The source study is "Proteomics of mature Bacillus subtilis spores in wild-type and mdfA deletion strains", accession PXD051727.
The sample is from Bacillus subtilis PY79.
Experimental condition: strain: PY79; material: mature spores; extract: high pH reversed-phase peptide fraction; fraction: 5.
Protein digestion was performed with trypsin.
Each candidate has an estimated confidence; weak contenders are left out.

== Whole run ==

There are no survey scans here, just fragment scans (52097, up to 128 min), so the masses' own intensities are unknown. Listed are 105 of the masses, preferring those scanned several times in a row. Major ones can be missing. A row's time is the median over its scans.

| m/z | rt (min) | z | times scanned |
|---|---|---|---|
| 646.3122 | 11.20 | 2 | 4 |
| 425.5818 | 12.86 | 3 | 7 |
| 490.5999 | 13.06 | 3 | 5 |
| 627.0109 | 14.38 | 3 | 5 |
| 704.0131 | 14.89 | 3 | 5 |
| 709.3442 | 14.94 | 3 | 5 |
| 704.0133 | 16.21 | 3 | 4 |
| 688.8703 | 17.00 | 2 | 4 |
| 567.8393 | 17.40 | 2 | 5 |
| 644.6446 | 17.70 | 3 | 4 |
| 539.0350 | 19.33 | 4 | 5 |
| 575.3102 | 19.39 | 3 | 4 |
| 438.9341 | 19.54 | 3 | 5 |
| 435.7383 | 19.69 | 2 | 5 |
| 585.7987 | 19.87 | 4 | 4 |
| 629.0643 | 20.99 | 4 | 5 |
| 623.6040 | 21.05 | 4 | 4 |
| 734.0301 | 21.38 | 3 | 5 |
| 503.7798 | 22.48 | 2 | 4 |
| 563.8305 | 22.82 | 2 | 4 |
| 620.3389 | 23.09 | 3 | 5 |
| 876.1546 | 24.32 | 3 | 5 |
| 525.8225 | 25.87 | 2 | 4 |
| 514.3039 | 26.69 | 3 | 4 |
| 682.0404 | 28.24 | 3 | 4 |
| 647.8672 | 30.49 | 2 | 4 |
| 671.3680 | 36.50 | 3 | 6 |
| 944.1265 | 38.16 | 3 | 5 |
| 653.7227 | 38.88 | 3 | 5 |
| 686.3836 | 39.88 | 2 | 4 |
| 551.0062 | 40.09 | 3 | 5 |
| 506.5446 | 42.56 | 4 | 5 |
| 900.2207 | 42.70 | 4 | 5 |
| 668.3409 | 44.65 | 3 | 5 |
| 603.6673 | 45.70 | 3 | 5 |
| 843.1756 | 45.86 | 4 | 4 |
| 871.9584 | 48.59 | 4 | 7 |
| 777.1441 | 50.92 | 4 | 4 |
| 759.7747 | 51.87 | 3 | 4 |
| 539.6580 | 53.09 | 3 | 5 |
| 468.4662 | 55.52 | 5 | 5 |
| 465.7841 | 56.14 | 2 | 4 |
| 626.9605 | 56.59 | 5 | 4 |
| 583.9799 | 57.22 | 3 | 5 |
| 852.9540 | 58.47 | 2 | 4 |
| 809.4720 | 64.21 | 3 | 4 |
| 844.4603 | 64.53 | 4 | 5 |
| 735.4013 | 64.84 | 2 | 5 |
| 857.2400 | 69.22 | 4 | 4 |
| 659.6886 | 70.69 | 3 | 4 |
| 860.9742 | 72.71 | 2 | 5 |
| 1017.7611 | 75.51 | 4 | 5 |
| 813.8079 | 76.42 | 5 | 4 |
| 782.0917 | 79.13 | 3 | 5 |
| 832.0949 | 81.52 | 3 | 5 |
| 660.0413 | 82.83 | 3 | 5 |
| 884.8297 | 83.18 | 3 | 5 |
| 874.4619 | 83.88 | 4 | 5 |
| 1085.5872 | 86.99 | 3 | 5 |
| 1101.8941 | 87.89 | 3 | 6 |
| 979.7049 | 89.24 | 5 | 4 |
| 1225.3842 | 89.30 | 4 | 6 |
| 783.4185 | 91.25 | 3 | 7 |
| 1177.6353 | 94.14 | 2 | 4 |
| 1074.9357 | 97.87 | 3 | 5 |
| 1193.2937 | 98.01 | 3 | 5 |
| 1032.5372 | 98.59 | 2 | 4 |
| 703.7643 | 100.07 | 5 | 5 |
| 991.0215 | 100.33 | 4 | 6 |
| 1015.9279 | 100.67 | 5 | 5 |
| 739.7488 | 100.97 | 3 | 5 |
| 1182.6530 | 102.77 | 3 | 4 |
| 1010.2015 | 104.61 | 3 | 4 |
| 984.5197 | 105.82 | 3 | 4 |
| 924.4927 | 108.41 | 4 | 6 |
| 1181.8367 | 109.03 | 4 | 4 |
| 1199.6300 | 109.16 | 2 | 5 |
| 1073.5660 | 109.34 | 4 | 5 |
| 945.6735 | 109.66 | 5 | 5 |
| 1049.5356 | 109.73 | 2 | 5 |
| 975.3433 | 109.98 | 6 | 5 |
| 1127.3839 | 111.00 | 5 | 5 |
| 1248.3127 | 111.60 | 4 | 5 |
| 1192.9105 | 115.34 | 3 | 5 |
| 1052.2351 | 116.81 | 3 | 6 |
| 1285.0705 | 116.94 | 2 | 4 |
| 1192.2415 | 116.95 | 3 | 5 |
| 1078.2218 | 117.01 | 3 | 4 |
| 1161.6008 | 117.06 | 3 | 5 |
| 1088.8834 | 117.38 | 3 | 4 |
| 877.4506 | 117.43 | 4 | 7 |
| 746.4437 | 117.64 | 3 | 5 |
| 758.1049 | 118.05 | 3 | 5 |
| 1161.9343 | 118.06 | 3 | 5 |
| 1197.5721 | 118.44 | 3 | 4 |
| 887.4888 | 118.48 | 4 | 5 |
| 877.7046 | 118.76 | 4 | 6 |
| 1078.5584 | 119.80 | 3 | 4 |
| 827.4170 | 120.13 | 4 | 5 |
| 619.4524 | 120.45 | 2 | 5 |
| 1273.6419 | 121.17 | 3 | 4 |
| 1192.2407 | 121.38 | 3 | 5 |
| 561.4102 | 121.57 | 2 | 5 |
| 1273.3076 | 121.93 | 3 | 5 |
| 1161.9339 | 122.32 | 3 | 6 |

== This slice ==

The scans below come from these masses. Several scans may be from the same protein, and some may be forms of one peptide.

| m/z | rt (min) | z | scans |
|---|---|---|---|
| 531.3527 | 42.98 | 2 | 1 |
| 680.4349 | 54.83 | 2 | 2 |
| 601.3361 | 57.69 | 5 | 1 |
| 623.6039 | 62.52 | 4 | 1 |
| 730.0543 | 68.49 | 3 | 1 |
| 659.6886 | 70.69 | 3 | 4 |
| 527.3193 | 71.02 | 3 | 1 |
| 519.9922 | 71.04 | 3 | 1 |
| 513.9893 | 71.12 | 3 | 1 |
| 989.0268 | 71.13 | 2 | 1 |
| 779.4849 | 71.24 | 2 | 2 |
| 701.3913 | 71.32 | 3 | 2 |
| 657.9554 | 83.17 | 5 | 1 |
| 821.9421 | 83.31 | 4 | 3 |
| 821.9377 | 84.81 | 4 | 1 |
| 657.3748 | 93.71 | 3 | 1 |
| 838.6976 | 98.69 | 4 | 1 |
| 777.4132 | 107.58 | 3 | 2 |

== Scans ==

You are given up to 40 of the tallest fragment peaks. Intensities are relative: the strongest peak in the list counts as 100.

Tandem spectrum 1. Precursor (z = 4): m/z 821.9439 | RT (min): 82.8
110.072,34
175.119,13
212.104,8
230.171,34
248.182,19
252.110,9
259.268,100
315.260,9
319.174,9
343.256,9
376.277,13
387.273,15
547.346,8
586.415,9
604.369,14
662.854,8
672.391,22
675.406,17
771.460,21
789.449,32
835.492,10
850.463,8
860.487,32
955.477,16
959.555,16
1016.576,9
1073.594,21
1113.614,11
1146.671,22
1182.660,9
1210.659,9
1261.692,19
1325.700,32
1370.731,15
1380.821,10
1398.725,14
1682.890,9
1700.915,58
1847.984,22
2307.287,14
Peaks accounted for: {"175.119": "y1 +R", "387.273": "y3 +LV", "1146.671": "y8", "1261.692": "y9 +D", "1700.915": "y13", "1847.984": "y14 +F", "343.256": "b1 +[TMT6plex]-I", "547.346": "b3 +GF", "604.369": "b4 +G", "675.406": "b5 +A", "789.449": "b6 +N", "860.487": "b7 +A", "959.555": "b8 +V", "1016.576": "b9 +G", "1073.594": "b10 +G", "1210.659": "b11 +H", "662.854": "b12++ +N", "1682.890": "y13-H2O", "315.260": "a1", "1182.660": "a11", "212.104": "int PN", "252.110": "int HN", "110.072": "imm H", "230.171": "tag ion"}
Best match: [TMT6plex]-IGFGANAVGGHNLFPNLN[Deamidated]DETGK[TMT6plex]DLVR
Match confidence: tentative, 50%
Next best: [TMT6plex]-IGFGANAVGGHNLFPNLNDETGK[TMT6plex]DLVR picked at isotope +1 (doubtful, 30%); [TMT6plex]-IGFGANAVGGHNLFPN[Deamidated]LNDETGK[TMT6plex]DLVR (doubtful, 15%)

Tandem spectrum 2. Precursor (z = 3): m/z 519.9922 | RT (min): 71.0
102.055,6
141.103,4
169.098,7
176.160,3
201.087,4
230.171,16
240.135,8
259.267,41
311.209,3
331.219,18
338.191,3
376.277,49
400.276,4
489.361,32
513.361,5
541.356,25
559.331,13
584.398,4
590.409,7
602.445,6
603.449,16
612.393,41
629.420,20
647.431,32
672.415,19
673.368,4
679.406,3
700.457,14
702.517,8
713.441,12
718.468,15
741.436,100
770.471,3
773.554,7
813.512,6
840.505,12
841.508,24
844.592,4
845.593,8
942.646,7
Peaks accounted for: {"376.277": "y1 +K[TMT6plex]", "489.361": "y2 +L", "590.409": "y3 +T", "647.431": "y4 +G", "718.468": "y5 +A", "331.219": "b1 +[TMT6plex]-T", "541.356": "b3 +PL", "612.393": "b4 +A", "741.436": "b5 +E", "840.505": "b6 +V", "629.420": "y4-H2O", "700.457": "y5-H2O", "400.276": "a2", "513.361": "a3", "584.398": "a4", "713.441": "a5", "201.087": "int AE", "102.055": "imm E", "230.171": "tag ion"}
Best match: [TMT6plex]-TPLAEVAGTLK[TMT6plex]
Match confidence: confident, 99%

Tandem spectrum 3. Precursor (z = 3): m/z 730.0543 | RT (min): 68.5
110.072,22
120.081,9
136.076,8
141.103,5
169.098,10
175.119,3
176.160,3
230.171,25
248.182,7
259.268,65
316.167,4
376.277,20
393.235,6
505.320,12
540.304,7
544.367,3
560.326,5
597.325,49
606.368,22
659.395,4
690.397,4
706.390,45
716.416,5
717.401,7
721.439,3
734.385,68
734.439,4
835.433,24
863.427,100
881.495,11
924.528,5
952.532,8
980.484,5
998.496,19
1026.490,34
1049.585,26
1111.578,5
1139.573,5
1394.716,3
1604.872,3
Peaks accounted for: {"376.277": "y1 +K[TMT6plex]", "505.320": "y2 +E", "606.368": "y3 +T", "881.495": "y5 +FQ", "952.532": "y6 +A", "1049.585": "y7 +P", "393.235": "b1 +[TMT6plex]-Y", "540.304": "b2 +F", "597.325": "b3 +G", "734.385": "b4 +H", "863.427": "b5 +E", "1026.490": "b6 +Y", "1139.573": "b7 +I", "716.416": "y4-H2O", "717.401": "y4-NH3", "706.390": "a4", "835.433": "a5", "998.496": "a6", "1111.578": "a7", "141.103": "int PA-CO", "169.098": "int PA", "316.167": "int PAF", "110.072": "imm H", "120.081": "imm F", "136.076": "imm Y", "230.171": "tag ion"}
Best match: [TMT6plex]-YFGHEYIPAFQTEK[TMT6plex]
Match confidence: confident, 99%

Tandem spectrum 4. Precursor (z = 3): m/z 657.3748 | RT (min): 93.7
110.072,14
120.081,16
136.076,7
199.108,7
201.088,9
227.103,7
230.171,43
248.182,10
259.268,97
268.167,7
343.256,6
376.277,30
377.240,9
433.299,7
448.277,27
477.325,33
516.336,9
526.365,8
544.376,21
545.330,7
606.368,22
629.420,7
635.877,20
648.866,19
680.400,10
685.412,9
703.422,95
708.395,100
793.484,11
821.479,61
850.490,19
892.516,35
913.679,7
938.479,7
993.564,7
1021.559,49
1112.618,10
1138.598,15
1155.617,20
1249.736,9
Peaks accounted for: {"376.277": "y1 +K[TMT6plex]", "477.325": "y2 +T", "606.368": "y3 +E", "703.422": "y4 +P", "850.490": "y5 +F", "377.240": "b1 +[TMT6plex]-F", "448.277": "b2 +A", "545.330": "b3 +P", "708.395": "b4 +Y", "821.479": "b5 +I", "892.516": "b6 +A", "1021.559": "b7 +E", "685.412": "y4-H2O", "680.400": "a4", "793.484": "a5", "993.564": "a7", "199.108": "int PE-CO", "201.088": "int AE", "227.103": "int PE", "120.081": "imm F", "136.076": "imm Y", "230.171": "tag ion"}
Best match: [TMT6plex]-FAPYIAEVFPETK[TMT6plex]
Match confidence: confident, 99%

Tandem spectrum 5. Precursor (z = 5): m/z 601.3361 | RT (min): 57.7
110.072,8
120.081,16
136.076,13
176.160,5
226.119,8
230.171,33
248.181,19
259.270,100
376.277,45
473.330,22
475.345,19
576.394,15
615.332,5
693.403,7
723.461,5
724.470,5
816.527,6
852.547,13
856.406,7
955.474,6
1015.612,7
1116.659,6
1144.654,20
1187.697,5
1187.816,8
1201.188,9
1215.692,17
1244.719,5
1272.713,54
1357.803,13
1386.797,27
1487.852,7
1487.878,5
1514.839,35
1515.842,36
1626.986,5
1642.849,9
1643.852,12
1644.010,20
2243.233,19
Peaks accounted for: no ion series assigned
Best match: no peptide assigned
Part of the spectrum fits: [TMT6plex]-K[TMT6plex]HQYEAGLEPQTTAYTFTVK[TMT6plex]/5 at m/z 600.74, with y1 376.277, y2 475.345, y3 576.394, y4 723.461, b3 852.547, b4 1015.612, b5 1144.654, b6 1215.692, b7 1272.713, b9 1514.839

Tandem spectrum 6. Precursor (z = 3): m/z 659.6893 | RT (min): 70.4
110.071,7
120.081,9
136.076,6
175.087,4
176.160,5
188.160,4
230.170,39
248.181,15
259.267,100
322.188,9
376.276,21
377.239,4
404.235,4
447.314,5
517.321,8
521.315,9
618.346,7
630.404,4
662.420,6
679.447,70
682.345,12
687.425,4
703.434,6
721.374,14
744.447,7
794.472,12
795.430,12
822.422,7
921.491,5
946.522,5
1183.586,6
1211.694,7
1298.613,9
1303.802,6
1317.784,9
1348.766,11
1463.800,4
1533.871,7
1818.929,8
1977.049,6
Peaks accounted for: {"376.276": "y1 +K[TMT6plex]", "679.447": "y3 +FR", "794.472": "y4 +D", "377.239": "b1 +[TMT6plex]-F", "721.374": "b4 +TQD", "822.422": "b5 +T", "921.491": "b6 +V", "1183.586": "b8 +FD", "1298.613": "b9 +D", "662.420": "y3-NH3", "1977.049": "prec", "120.081": "imm F", "230.170": "tag ion"}
Best match: [TMT6plex]-FTQDTVFDDFRK[TMT6plex]
Match confidence: confident, 99%

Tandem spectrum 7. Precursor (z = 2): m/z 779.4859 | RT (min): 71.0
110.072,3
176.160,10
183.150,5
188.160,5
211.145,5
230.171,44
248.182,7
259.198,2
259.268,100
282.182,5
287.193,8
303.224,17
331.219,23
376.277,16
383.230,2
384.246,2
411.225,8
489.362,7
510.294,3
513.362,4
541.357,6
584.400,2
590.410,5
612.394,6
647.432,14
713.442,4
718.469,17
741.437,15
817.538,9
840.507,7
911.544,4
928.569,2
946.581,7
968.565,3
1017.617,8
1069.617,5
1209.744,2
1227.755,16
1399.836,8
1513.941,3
The same neutral mass as scan 2, in a different charge state and at about the same time. The peaks in common include that scan's b4, b5, b6, y1, y2, y3, y4 and y5.
Peaks accounted for: {"376.277": "y1 +K[TMT6plex]", "489.362": "y2 +L", "590.410": "y3 +T", "647.432": "y4 +G", "718.469": "y5 +A", "817.538": "y6 +V", "946.581": "y7 +E", "1017.617": "y8 +A", "1227.755": "y10 +PL", "331.219": "b1 +[TMT6plex]-T", "541.357": "b3 +PL", "612.394": "b4 +A", "741.437": "b5 +E", "840.507": "b6 +V", "911.544": "b7 +A", "968.565": "b8 +G", "1069.617": "b9 +T", "928.569": "y7-H2O", "1209.744": "y10-H2O", "303.224": "a1", "513.362": "a3", "584.400": "a4", "713.442": "a5", "183.150": "int PL-CO", "211.145": "int PL", "282.182": "int PLA", "411.225": "int PLAE", "510.294": "int PLAEV", "230.171": "tag ion"}
Best match: [TMT6plex]-TPLAEVAGTLK[TMT6plex]
Match confidence: confident, 99%

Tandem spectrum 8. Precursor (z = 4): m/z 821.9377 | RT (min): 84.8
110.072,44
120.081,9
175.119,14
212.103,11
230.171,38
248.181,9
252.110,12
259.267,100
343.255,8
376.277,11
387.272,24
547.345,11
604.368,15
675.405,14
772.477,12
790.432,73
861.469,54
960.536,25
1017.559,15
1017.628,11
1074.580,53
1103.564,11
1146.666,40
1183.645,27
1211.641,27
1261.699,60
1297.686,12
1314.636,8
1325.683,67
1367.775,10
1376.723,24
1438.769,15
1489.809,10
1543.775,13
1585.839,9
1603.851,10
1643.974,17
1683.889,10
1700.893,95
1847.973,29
Peaks accounted for: {"175.119": "y1 +R", "387.272": "y3 +LV", "1017.628": "y7", "1146.666": "y8 +E", "1261.699": "y9 +D", "343.255": "b1 +[TMT6plex]-I", "547.345": "b3 +GF", "604.368": "b4 +G", "675.405": "b5 +A", "790.432": "b6 +N[Deamidated]", "861.469": "b7 +A", "960.536": "b8 +V", "1017.559": "b9 +G", "1074.580": "b10 +G", "1211.641": "b11 +H", "1325.683": "b12 +N", "1438.769": "b13 +L", "1585.839": "b14 +F", "1183.645": "a11", "1297.686": "a12", "212.103": "int PN", "252.110": "int HN", "110.072": "imm H", "120.081": "imm F", "230.171": "tag ion"}
Best match: [TMT6plex]-IGFGAN[Deamidated]AVGGHNLFPNLNDETGK[TMT6plex]DLVR
Match confidence: confident, 99%

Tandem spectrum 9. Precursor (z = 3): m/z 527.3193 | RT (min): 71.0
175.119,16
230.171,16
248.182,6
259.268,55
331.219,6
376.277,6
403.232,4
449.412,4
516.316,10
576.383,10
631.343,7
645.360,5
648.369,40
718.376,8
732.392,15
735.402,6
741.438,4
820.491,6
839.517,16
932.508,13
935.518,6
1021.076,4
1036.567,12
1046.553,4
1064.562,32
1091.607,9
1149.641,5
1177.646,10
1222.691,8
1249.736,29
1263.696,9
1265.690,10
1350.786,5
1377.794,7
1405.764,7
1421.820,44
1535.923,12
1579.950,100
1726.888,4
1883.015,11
Peaks accounted for: no ion series assigned
Best match: unassigned

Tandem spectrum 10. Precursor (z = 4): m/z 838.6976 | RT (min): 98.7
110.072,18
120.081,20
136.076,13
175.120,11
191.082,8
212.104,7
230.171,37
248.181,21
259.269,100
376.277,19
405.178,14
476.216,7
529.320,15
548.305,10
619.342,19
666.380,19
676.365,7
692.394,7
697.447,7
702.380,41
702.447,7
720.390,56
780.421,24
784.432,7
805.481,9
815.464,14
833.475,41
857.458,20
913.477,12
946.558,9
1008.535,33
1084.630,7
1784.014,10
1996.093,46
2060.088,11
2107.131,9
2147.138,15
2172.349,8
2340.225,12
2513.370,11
Peaks accounted for: {"175.120": "y1 +R", "2060.088": "y16", "548.305": "b4", "619.342": "b5 +A", "720.390": "b6 +T", "833.475": "b7 +L", "946.558": "b8 +L", "2147.138": "b17", "784.432": "y7-CH4SO", "913.477": "y8-CH4SO", "1784.014": "y14-CH4SO", "1996.093": "y16-CH4SO", "2340.225": "y19-CH4SO", "702.380": "b6-H2O", "815.464": "b7-H2O", "692.394": "a6", "805.481": "a7", "857.458": "int PDK[TMT6plex]TAD", "120.081": "imm F", "230.171": "tag ion"}
Best match: [TMT6plex]-GFGGATLLSEQPDK[TMT6plex]TADLLENIM[Oxidation]GLER picked at isotope +2
Match confidence: leaning, 80%
Next best: [TMT6plex]-GFGGATLLSEQPDK[TMT6plex]TADLLEN[Deamidated]IM[Oxidation]GLER picked at isotope +1 (doubtful, 5%)
A deamidated peptide is hard to tell from a heavier isotope of the unmodified one.

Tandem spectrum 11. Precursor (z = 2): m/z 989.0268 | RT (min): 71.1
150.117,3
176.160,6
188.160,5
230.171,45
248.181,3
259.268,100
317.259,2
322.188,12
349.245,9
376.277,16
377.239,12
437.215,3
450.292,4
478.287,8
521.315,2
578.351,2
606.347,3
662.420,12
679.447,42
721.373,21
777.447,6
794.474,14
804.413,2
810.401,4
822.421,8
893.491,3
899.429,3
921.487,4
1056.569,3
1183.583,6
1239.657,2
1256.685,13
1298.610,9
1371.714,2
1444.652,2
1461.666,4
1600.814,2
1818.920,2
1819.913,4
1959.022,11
Same neutral mass as scan 6, at another charge. Recurring here: scan 6's b4, b5, b6, b8, b9, y1, y3 and y4.
Peaks accounted for: {"376.277": "y1 +K[TMT6plex]", "679.447": "y3 +FR", "794.474": "y4 +D", "1056.569": "y6 +FD", "1256.685": "y8 +TV", "1371.714": "y9 +D", "1600.814": "y11 +TQ", "377.239": "b1 +[TMT6plex]-F", "478.287": "b2 +T", "606.347": "b3 +Q", "721.373": "b4 +D", "822.421": "b5 +T", "921.487": "b6 +V", "1183.583": "b8 +FD", "1298.610": "b9 +D", "662.420": "y3-NH3", "777.447": "y4-NH3", "1239.657": "y8-NH3", "804.413": "b5-H2O", "349.245": "a1", "450.292": "a2", "578.351": "a3", "893.491": "a6", "230.171": "tag ion"}
Best match: [TMT6plex]-FTQDTVFDDFRK[TMT6plex]
Match confidence: confident, 99%

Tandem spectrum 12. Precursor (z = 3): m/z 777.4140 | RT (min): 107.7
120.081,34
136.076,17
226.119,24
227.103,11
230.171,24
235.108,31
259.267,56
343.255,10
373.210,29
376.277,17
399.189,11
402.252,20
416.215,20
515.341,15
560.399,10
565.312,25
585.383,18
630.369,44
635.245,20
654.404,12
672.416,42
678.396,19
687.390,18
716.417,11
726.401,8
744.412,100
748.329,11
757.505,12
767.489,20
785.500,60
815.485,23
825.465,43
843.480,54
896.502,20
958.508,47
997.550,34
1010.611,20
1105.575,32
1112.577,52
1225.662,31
Peaks accounted for: {"565.312": "y5", "678.396": "y6 +I", "825.465": "y7 +F", "896.502": "y8 +A", "997.550": "y9 +T", "1112.577": "y10 +D", "1225.662": "y11 +I", "402.252": "b2 +[TMT6plex]-TA", "515.341": "b3 +L", "630.369": "b4 +D", "687.390": "b5 +G", "744.412": "b6 +G", "843.480": "b7 +V", "958.508": "b8 +N[Deamidated]", "1105.575": "b9 +F", "726.401": "b6-H2O", "716.417": "a6", "815.485": "a7", "120.081": "imm F", "136.076": "imm Y", "230.171": "tag ion"}
Best match: [TMT6plex]-TALDGGVN[Deamidated]FIDTAFIYGLGR
Match confidence: confident, 99%

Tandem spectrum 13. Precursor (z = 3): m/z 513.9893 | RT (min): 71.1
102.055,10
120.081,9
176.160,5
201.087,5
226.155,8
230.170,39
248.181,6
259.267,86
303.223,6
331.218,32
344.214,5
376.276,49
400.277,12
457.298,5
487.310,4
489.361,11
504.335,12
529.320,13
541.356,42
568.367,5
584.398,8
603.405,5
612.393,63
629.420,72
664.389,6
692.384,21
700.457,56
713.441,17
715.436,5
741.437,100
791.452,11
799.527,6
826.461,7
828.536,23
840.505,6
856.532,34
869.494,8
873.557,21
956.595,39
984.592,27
Compared with scan 2, the neutral mass is about 18.01 Da lighter. Recurring here: scan 2's b1, b3, b4, b5, b6, y1 and y2. Moved by the same mass: scan 2's y4 to 629.420, y5 to 700.457.
Peaks accounted for: {"376.276": "y1 +K[TMT6plex]", "489.361": "y2 +L", "629.420": "y4 +GT[Dehydrated]", "700.457": "y5 +A", "799.527": "y6 +V", "331.218": "b1 +[TMT6plex]-T", "541.356": "b3 +PL", "612.393": "b4 +A", "741.437": "b5 +E", "840.505": "b6 +V", "303.223": "a1", "400.277": "a2", "584.398": "a4", "713.441": "a5", "201.087": "int AE", "102.055": "imm E", "230.170": "tag ion"}
Best match: [TMT6plex]-TPLAEVAGT[Dehydrated]LK[TMT6plex]
Match confidence: fairly confident, 90%

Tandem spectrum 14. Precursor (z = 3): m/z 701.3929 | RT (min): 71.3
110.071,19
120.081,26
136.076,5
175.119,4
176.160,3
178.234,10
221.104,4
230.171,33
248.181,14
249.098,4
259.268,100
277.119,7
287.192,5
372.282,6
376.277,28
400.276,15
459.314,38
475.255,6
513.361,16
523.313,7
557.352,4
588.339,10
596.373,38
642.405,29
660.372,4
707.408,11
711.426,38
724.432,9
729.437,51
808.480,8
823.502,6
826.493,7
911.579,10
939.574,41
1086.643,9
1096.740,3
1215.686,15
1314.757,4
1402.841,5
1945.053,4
Peaks accounted for: {"376.277": "y1 +K[TMT6plex]", "523.313": "y2 +M[Oxidation]", "660.372": "y3 +H", "287.192": "b1 +[TMT6plex]-G", "400.276": "b2 +I", "513.361": "b3 +I", "642.405": "b4 +E", "729.437": "b5 +S", "826.493": "b6 +P", "939.574": "b7 +L", "1086.643": "b8 +F", "1215.686": "b9 +E", "1314.757": "b10 +V", "459.314": "y2-CH4SO", "596.373": "y3-CH4SO", "724.432": "y4-CH4SO", "823.502": "y5-CH4SO", "711.426": "b5-H2O", "808.480": "b6-H2O", "372.282": "a2", "911.579": "a7", "277.119": "int FE", "110.071": "imm H", "120.081": "imm F", "230.171": "tag ion"}
Best match: [TMT6plex]-GIIESPLFEVQHM[Oxidation]K[TMT6plex]
Match confidence: confident, 99%

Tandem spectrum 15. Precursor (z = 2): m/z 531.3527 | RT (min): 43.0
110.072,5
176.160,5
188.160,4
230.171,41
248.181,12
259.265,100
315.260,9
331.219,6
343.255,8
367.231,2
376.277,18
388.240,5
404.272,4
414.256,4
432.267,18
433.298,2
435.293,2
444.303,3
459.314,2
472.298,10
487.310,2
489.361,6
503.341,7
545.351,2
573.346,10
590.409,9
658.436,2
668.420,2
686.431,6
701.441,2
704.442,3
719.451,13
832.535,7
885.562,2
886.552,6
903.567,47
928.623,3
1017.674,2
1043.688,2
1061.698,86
Peaks accounted for: no ion series assigned
Best match: unidentified

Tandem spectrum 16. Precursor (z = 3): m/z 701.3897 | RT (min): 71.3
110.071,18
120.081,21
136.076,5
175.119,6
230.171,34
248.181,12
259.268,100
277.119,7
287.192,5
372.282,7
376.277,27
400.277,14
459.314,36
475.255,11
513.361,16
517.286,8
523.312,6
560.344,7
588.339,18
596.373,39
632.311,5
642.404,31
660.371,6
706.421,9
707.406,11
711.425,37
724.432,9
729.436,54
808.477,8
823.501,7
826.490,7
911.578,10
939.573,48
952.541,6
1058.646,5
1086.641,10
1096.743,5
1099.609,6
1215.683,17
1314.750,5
The same precursor as scan 14 and at about the same time. Shared peaks include scan 14's b6, b7, b8, b9, b10, y1, y2 and y3.
Peaks accounted for: {"376.277": "y1 +K[TMT6plex]", "523.312": "y2 +M[Oxidation]", "660.371": "y3 +H", "287.192": "b1 +[TMT6plex]-G", "400.277": "b2 +I", "513.361": "b3 +I", "642.404": "b4 +E", "729.436": "b5 +S", "826.490": "b6 +P", "939.573": "b7 +L", "1086.641": "b8 +F", "1215.683": "b9 +E", "1314.750": "b10 +V", "459.314": "y2-CH4SO", "596.373": "y3-CH4SO", "724.432": "y4-CH4SO", "823.501": "y5-CH4SO", "952.541": "y6-CH4SO", "1099.609": "y7-CH4SO", "711.425": "b5-H2O", "808.477": "b6-H2O", "372.282": "a2", "911.578": "a7", "1058.646": "a8", "277.119": "int FE", "110.071": "imm H", "120.081": "imm F", "230.171": "tag ion"}
Best match: [TMT6plex]-GIIESPLFEVQHM[Oxidation]K[TMT6plex]
Match confidence: fairly confident, 90%

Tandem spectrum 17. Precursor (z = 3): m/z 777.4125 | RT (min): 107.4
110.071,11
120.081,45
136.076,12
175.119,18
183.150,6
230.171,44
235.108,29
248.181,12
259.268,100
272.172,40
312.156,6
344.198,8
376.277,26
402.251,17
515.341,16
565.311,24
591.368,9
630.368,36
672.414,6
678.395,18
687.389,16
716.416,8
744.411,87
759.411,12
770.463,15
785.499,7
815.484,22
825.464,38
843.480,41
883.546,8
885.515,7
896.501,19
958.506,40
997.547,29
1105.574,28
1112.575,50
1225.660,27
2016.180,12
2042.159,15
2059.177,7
Same precursor as scan 12 and at about the same time. The peaks in common include scan 12's b9, y5, y6, y7, y8, y9, y10 and y11.
Peaks accounted for: {"175.119": "y1 +R", "565.311": "y5", "678.395": "y6 +I", "825.464": "y7 +F", "896.501": "y8 +A", "997.547": "y9 +T", "1112.575": "y10 +D", "1225.660": "y11 +I", "515.341": "b3 +[TMT6plex]-TAL", "630.368": "b4 +D", "687.389": "b5 +G", "744.411": "b6 +G", "843.480": "b7 +V", "958.506": "b8 +N[Deamidated]", "1105.574": "b9 +F", "716.416": "a6", "815.484": "a7", "120.081": "imm F", "136.076": "imm Y", "230.171": "tag ion"}
Best match: [TMT6plex]-TALDGGVN[Deamidated]FIDTAFIYGLGR
Match confidence: confident, 99%

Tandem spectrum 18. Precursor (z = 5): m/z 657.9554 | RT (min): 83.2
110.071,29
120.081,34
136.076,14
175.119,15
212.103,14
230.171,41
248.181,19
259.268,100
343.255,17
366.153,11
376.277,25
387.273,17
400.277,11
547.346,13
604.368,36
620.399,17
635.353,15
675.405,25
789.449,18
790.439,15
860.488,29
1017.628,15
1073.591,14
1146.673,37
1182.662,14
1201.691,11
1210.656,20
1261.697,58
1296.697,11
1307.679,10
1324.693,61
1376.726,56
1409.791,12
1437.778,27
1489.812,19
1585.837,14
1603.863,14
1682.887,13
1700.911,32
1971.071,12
Peaks accounted for: {"175.119": "y1 +R", "387.273": "y3 +LV", "1017.628": "y7", "1146.673": "y8 +E", "1261.697": "y9 +D", "1376.726": "y10 +N[Deamidated]", "1489.812": "y11 +L", "1603.863": "y12 +N", "1700.911": "y13 +P", "343.255": "b1 +[TMT6plex]-I", "400.277": "b2 +G", "547.346": "b3 +F", "604.368": "b4 +G", "675.405": "b5 +A", "789.449": "b6 +N", "860.488": "b7 +A", "1073.591": "b10 +VGG", "1210.656": "b11 +H", "1324.693": "b12 +N", "1437.778": "b13 +L", "1585.837": "y12-H2O", "1682.887": "y13-H2O", "1307.679": "b12-NH3", "1182.662": "a11", "1296.697": "a12", "1409.791": "a13", "212.103": "int PN", "366.153": "int GGHN", "110.071": "imm H", "120.081": "imm F", "230.171": "tag ion"}
Best match: [TMT6plex]-IGFGANAVGGHNLFPNLN[Deamidated]DETGK[TMT6plex]DLVR picked at isotope +1
Match confidence: fairly confident, 90%

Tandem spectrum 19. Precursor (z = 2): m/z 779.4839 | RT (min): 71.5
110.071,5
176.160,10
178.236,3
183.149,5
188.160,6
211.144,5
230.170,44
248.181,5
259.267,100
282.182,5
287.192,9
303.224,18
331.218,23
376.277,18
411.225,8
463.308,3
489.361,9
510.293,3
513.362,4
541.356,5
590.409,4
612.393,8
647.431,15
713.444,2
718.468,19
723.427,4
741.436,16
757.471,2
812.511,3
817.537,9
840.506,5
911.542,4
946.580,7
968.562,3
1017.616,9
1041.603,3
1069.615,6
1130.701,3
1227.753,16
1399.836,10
The same neutral mass as scan 2, at another charge and at about the same time. The peaks in common include scan 2's b4, b5, b6, y1, y2, y3, y4 and y5.
Peaks accounted for: {"376.277": "y1 +K[TMT6plex]", "489.361": "y2 +L", "590.409": "y3 +T", "647.431": "y4 +G", "718.468": "y5 +A", "817.537": "y6 +V", "946.580": "y7 +E", "1017.616": "y8 +A", "1130.701": "y9 +L", "1227.753": "y10 +P", "331.218": "b1 +[TMT6plex]-T", "541.356": "b3 +PL", "612.393": "b4 +A", "741.436": "b5 +E", "840.506": "b6 +V", "911.542": "b7 +A", "968.562": "b8 +G", "1069.615": "b9 +T", "723.427": "b5-H2O", "303.224": "a1", "513.362": "a3", "713.444": "a5", "812.511": "a6", "183.149": "int PL-CO", "211.144": "int PL", "282.182": "int PLA", "411.225": "int PLAE", "510.293": "int PLAEV", "230.170": "tag ion"}
Best match: [TMT6plex]-TPLAEVAGTLK[TMT6plex]
Match confidence: confident, 99%

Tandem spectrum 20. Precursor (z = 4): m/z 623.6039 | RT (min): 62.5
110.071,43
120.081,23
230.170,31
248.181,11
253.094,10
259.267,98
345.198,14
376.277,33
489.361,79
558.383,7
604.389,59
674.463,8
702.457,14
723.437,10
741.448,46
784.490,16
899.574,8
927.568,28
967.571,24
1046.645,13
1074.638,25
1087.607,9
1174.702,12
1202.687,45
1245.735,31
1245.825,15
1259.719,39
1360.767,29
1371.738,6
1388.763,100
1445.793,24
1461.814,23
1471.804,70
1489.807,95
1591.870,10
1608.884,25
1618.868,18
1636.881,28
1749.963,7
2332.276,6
Peaks accounted for: {"376.277": "y1 +K[TMT6plex]", "489.361": "y2 +L", "604.389": "y3 +N[Deamidated]", "741.448": "y4 +H", "345.198": "b1 +[TMT6plex]-D", "702.457": "b2 +K[TMT6plex]", "927.568": "b4 +PQ", "1074.638": "b5 +F", "1202.687": "b6 +Q", "1259.719": "b7 +G", "1388.763": "b8 +E", "1489.807": "b9 +T", "1636.881": "b10 +F", "1749.963": "b11 +I", "723.437": "y4-H2O", "1371.738": "b8-NH3", "1471.804": "b9-H2O", "1618.868": "b10-H2O", "674.463": "a2", "899.574": "a4", "1046.645": "a5", "1174.702": "a6", "1360.767": "a8", "1461.814": "a9", "1608.884": "a10", "253.094": "int HN[Deamidated]", "110.071": "imm H", "120.081": "imm F", "230.170": "tag ion"}
Best match: [TMT6plex]-DK[TMT6plex]PQFQGETFIHN[Deamidated]LK[TMT6plex] picked at isotope +1
Match confidence: fairly confident, 90%

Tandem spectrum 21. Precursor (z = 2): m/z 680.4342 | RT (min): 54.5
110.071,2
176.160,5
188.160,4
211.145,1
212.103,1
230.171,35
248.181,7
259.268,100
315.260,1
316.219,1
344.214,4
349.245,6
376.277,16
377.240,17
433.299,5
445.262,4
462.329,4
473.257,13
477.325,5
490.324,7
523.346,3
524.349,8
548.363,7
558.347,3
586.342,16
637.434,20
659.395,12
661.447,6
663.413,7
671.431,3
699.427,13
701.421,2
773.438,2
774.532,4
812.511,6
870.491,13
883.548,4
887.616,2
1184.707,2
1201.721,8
Peaks accounted for: {"376.277": "y1 +K[TMT6plex]", "477.325": "y2 +T", "548.363": "y3 +A", "661.447": "y4 +I", "774.532": "y5 +I", "887.616": "y6 +L", "344.214": "b1 +[TMT6plex]-N", "473.257": "b2 +E", "586.342": "b3 +L", "699.427": "b4 +I", "812.511": "b5 +I", "883.548": "b6 +A", "316.219": "a1", "445.262": "a2", "558.347": "a3", "671.431": "prec-H2O++", "230.171": "tag ion"}
Best match: [TMT6plex]-NELIIATK[TMT6plex]
Match confidence: confident, 99%
Further peaks fit a co-eluting peptide: [TMT6plex]-FIPNPEGK[TMT6plex]/2 at m/z 680.40, with y2 433.299, b2 490.324, y4 659.395, b4 701.421, y5 773.438, y6 870.491

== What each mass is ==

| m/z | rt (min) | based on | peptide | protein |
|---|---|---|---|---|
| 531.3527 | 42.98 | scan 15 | unknown | - |
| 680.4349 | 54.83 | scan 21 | [TMT6plex]-NELIIATK[TMT6plex] | yccK |
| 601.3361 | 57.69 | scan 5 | unknown | - |
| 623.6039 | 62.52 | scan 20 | [TMT6plex]-DK[TMT6plex]PQFQGETFIHN[Deamidated]LK[TMT6plex] picked at isotope +1 | yccK |
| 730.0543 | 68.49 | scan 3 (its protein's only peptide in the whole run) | [TMT6plex]-YFGHEYIPAFQTEK[TMT6plex] | cah (rests on one peptide) |
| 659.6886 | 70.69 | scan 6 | [TMT6plex]-FTQDTVFDDFRK[TMT6plex] | yccK |
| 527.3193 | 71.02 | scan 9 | unknown | - |
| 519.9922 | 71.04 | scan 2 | [TMT6plex]-TPLAEVAGTLK[TMT6plex] | yccK |
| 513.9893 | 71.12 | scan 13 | [TMT6plex]-TPLAEVAGT[Dehydrated]LK[TMT6plex] | yccK |
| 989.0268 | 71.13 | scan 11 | [TMT6plex]-FTQDTVFDDFRK[TMT6plex] | yccK |
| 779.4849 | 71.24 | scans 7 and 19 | [TMT6plex]-TPLAEVAGTLK[TMT6plex] | yccK |
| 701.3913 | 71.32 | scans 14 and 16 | [TMT6plex]-GIIESPLFEVQHM[Oxidation]K[TMT6plex] | dsdA |
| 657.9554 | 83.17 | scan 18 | [TMT6plex]-IGFGANAVGGHNLFPNLN[Deamidated]DETGK[TMT6plex]DLVR picked at isotope +1 | yccK |
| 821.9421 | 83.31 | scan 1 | [TMT6plex]-IGFGANAVGGHNLFPNLN[Deamidated]DETGK[TMT6plex]DLVR (modification uncertain) | yccK |
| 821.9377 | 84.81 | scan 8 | [TMT6plex]-IGFGAN[Deamidated]AVGGHNLFPNLNDETGK[TMT6plex]DLVR | yccK |
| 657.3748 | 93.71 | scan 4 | [TMT6plex]-FAPYIAEVFPETK[TMT6plex] | dsdA |
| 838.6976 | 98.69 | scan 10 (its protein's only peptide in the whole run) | [TMT6plex]-GFGGATLLSEQPDK[TMT6plex]TADLLENIM[Oxidation]GLER picked at isotope +2 (uncertain) | mhqO (rests on one peptide) |
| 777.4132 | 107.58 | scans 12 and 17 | [TMT6plex]-TALDGGVN[Deamidated]FIDTAFIYGLGR | yccK |

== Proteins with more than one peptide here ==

- Scans 1, 2, 6, 7, 8, 11, 12, 13, 17, 18, 19, 20 and 21: 6 peptides of Uncharacterized oxidoreductase YccK (yccK, P46905). These scans cover residues 17-63, 79-86, 133-143 and 217-243 of its 310 residues.
- Scans 4, 14 and 16: 2 peptides of Probable D-serine dehydratase (dsdA, P54555). These scans cover residues 58-70 and 74-87 of its 448 residues.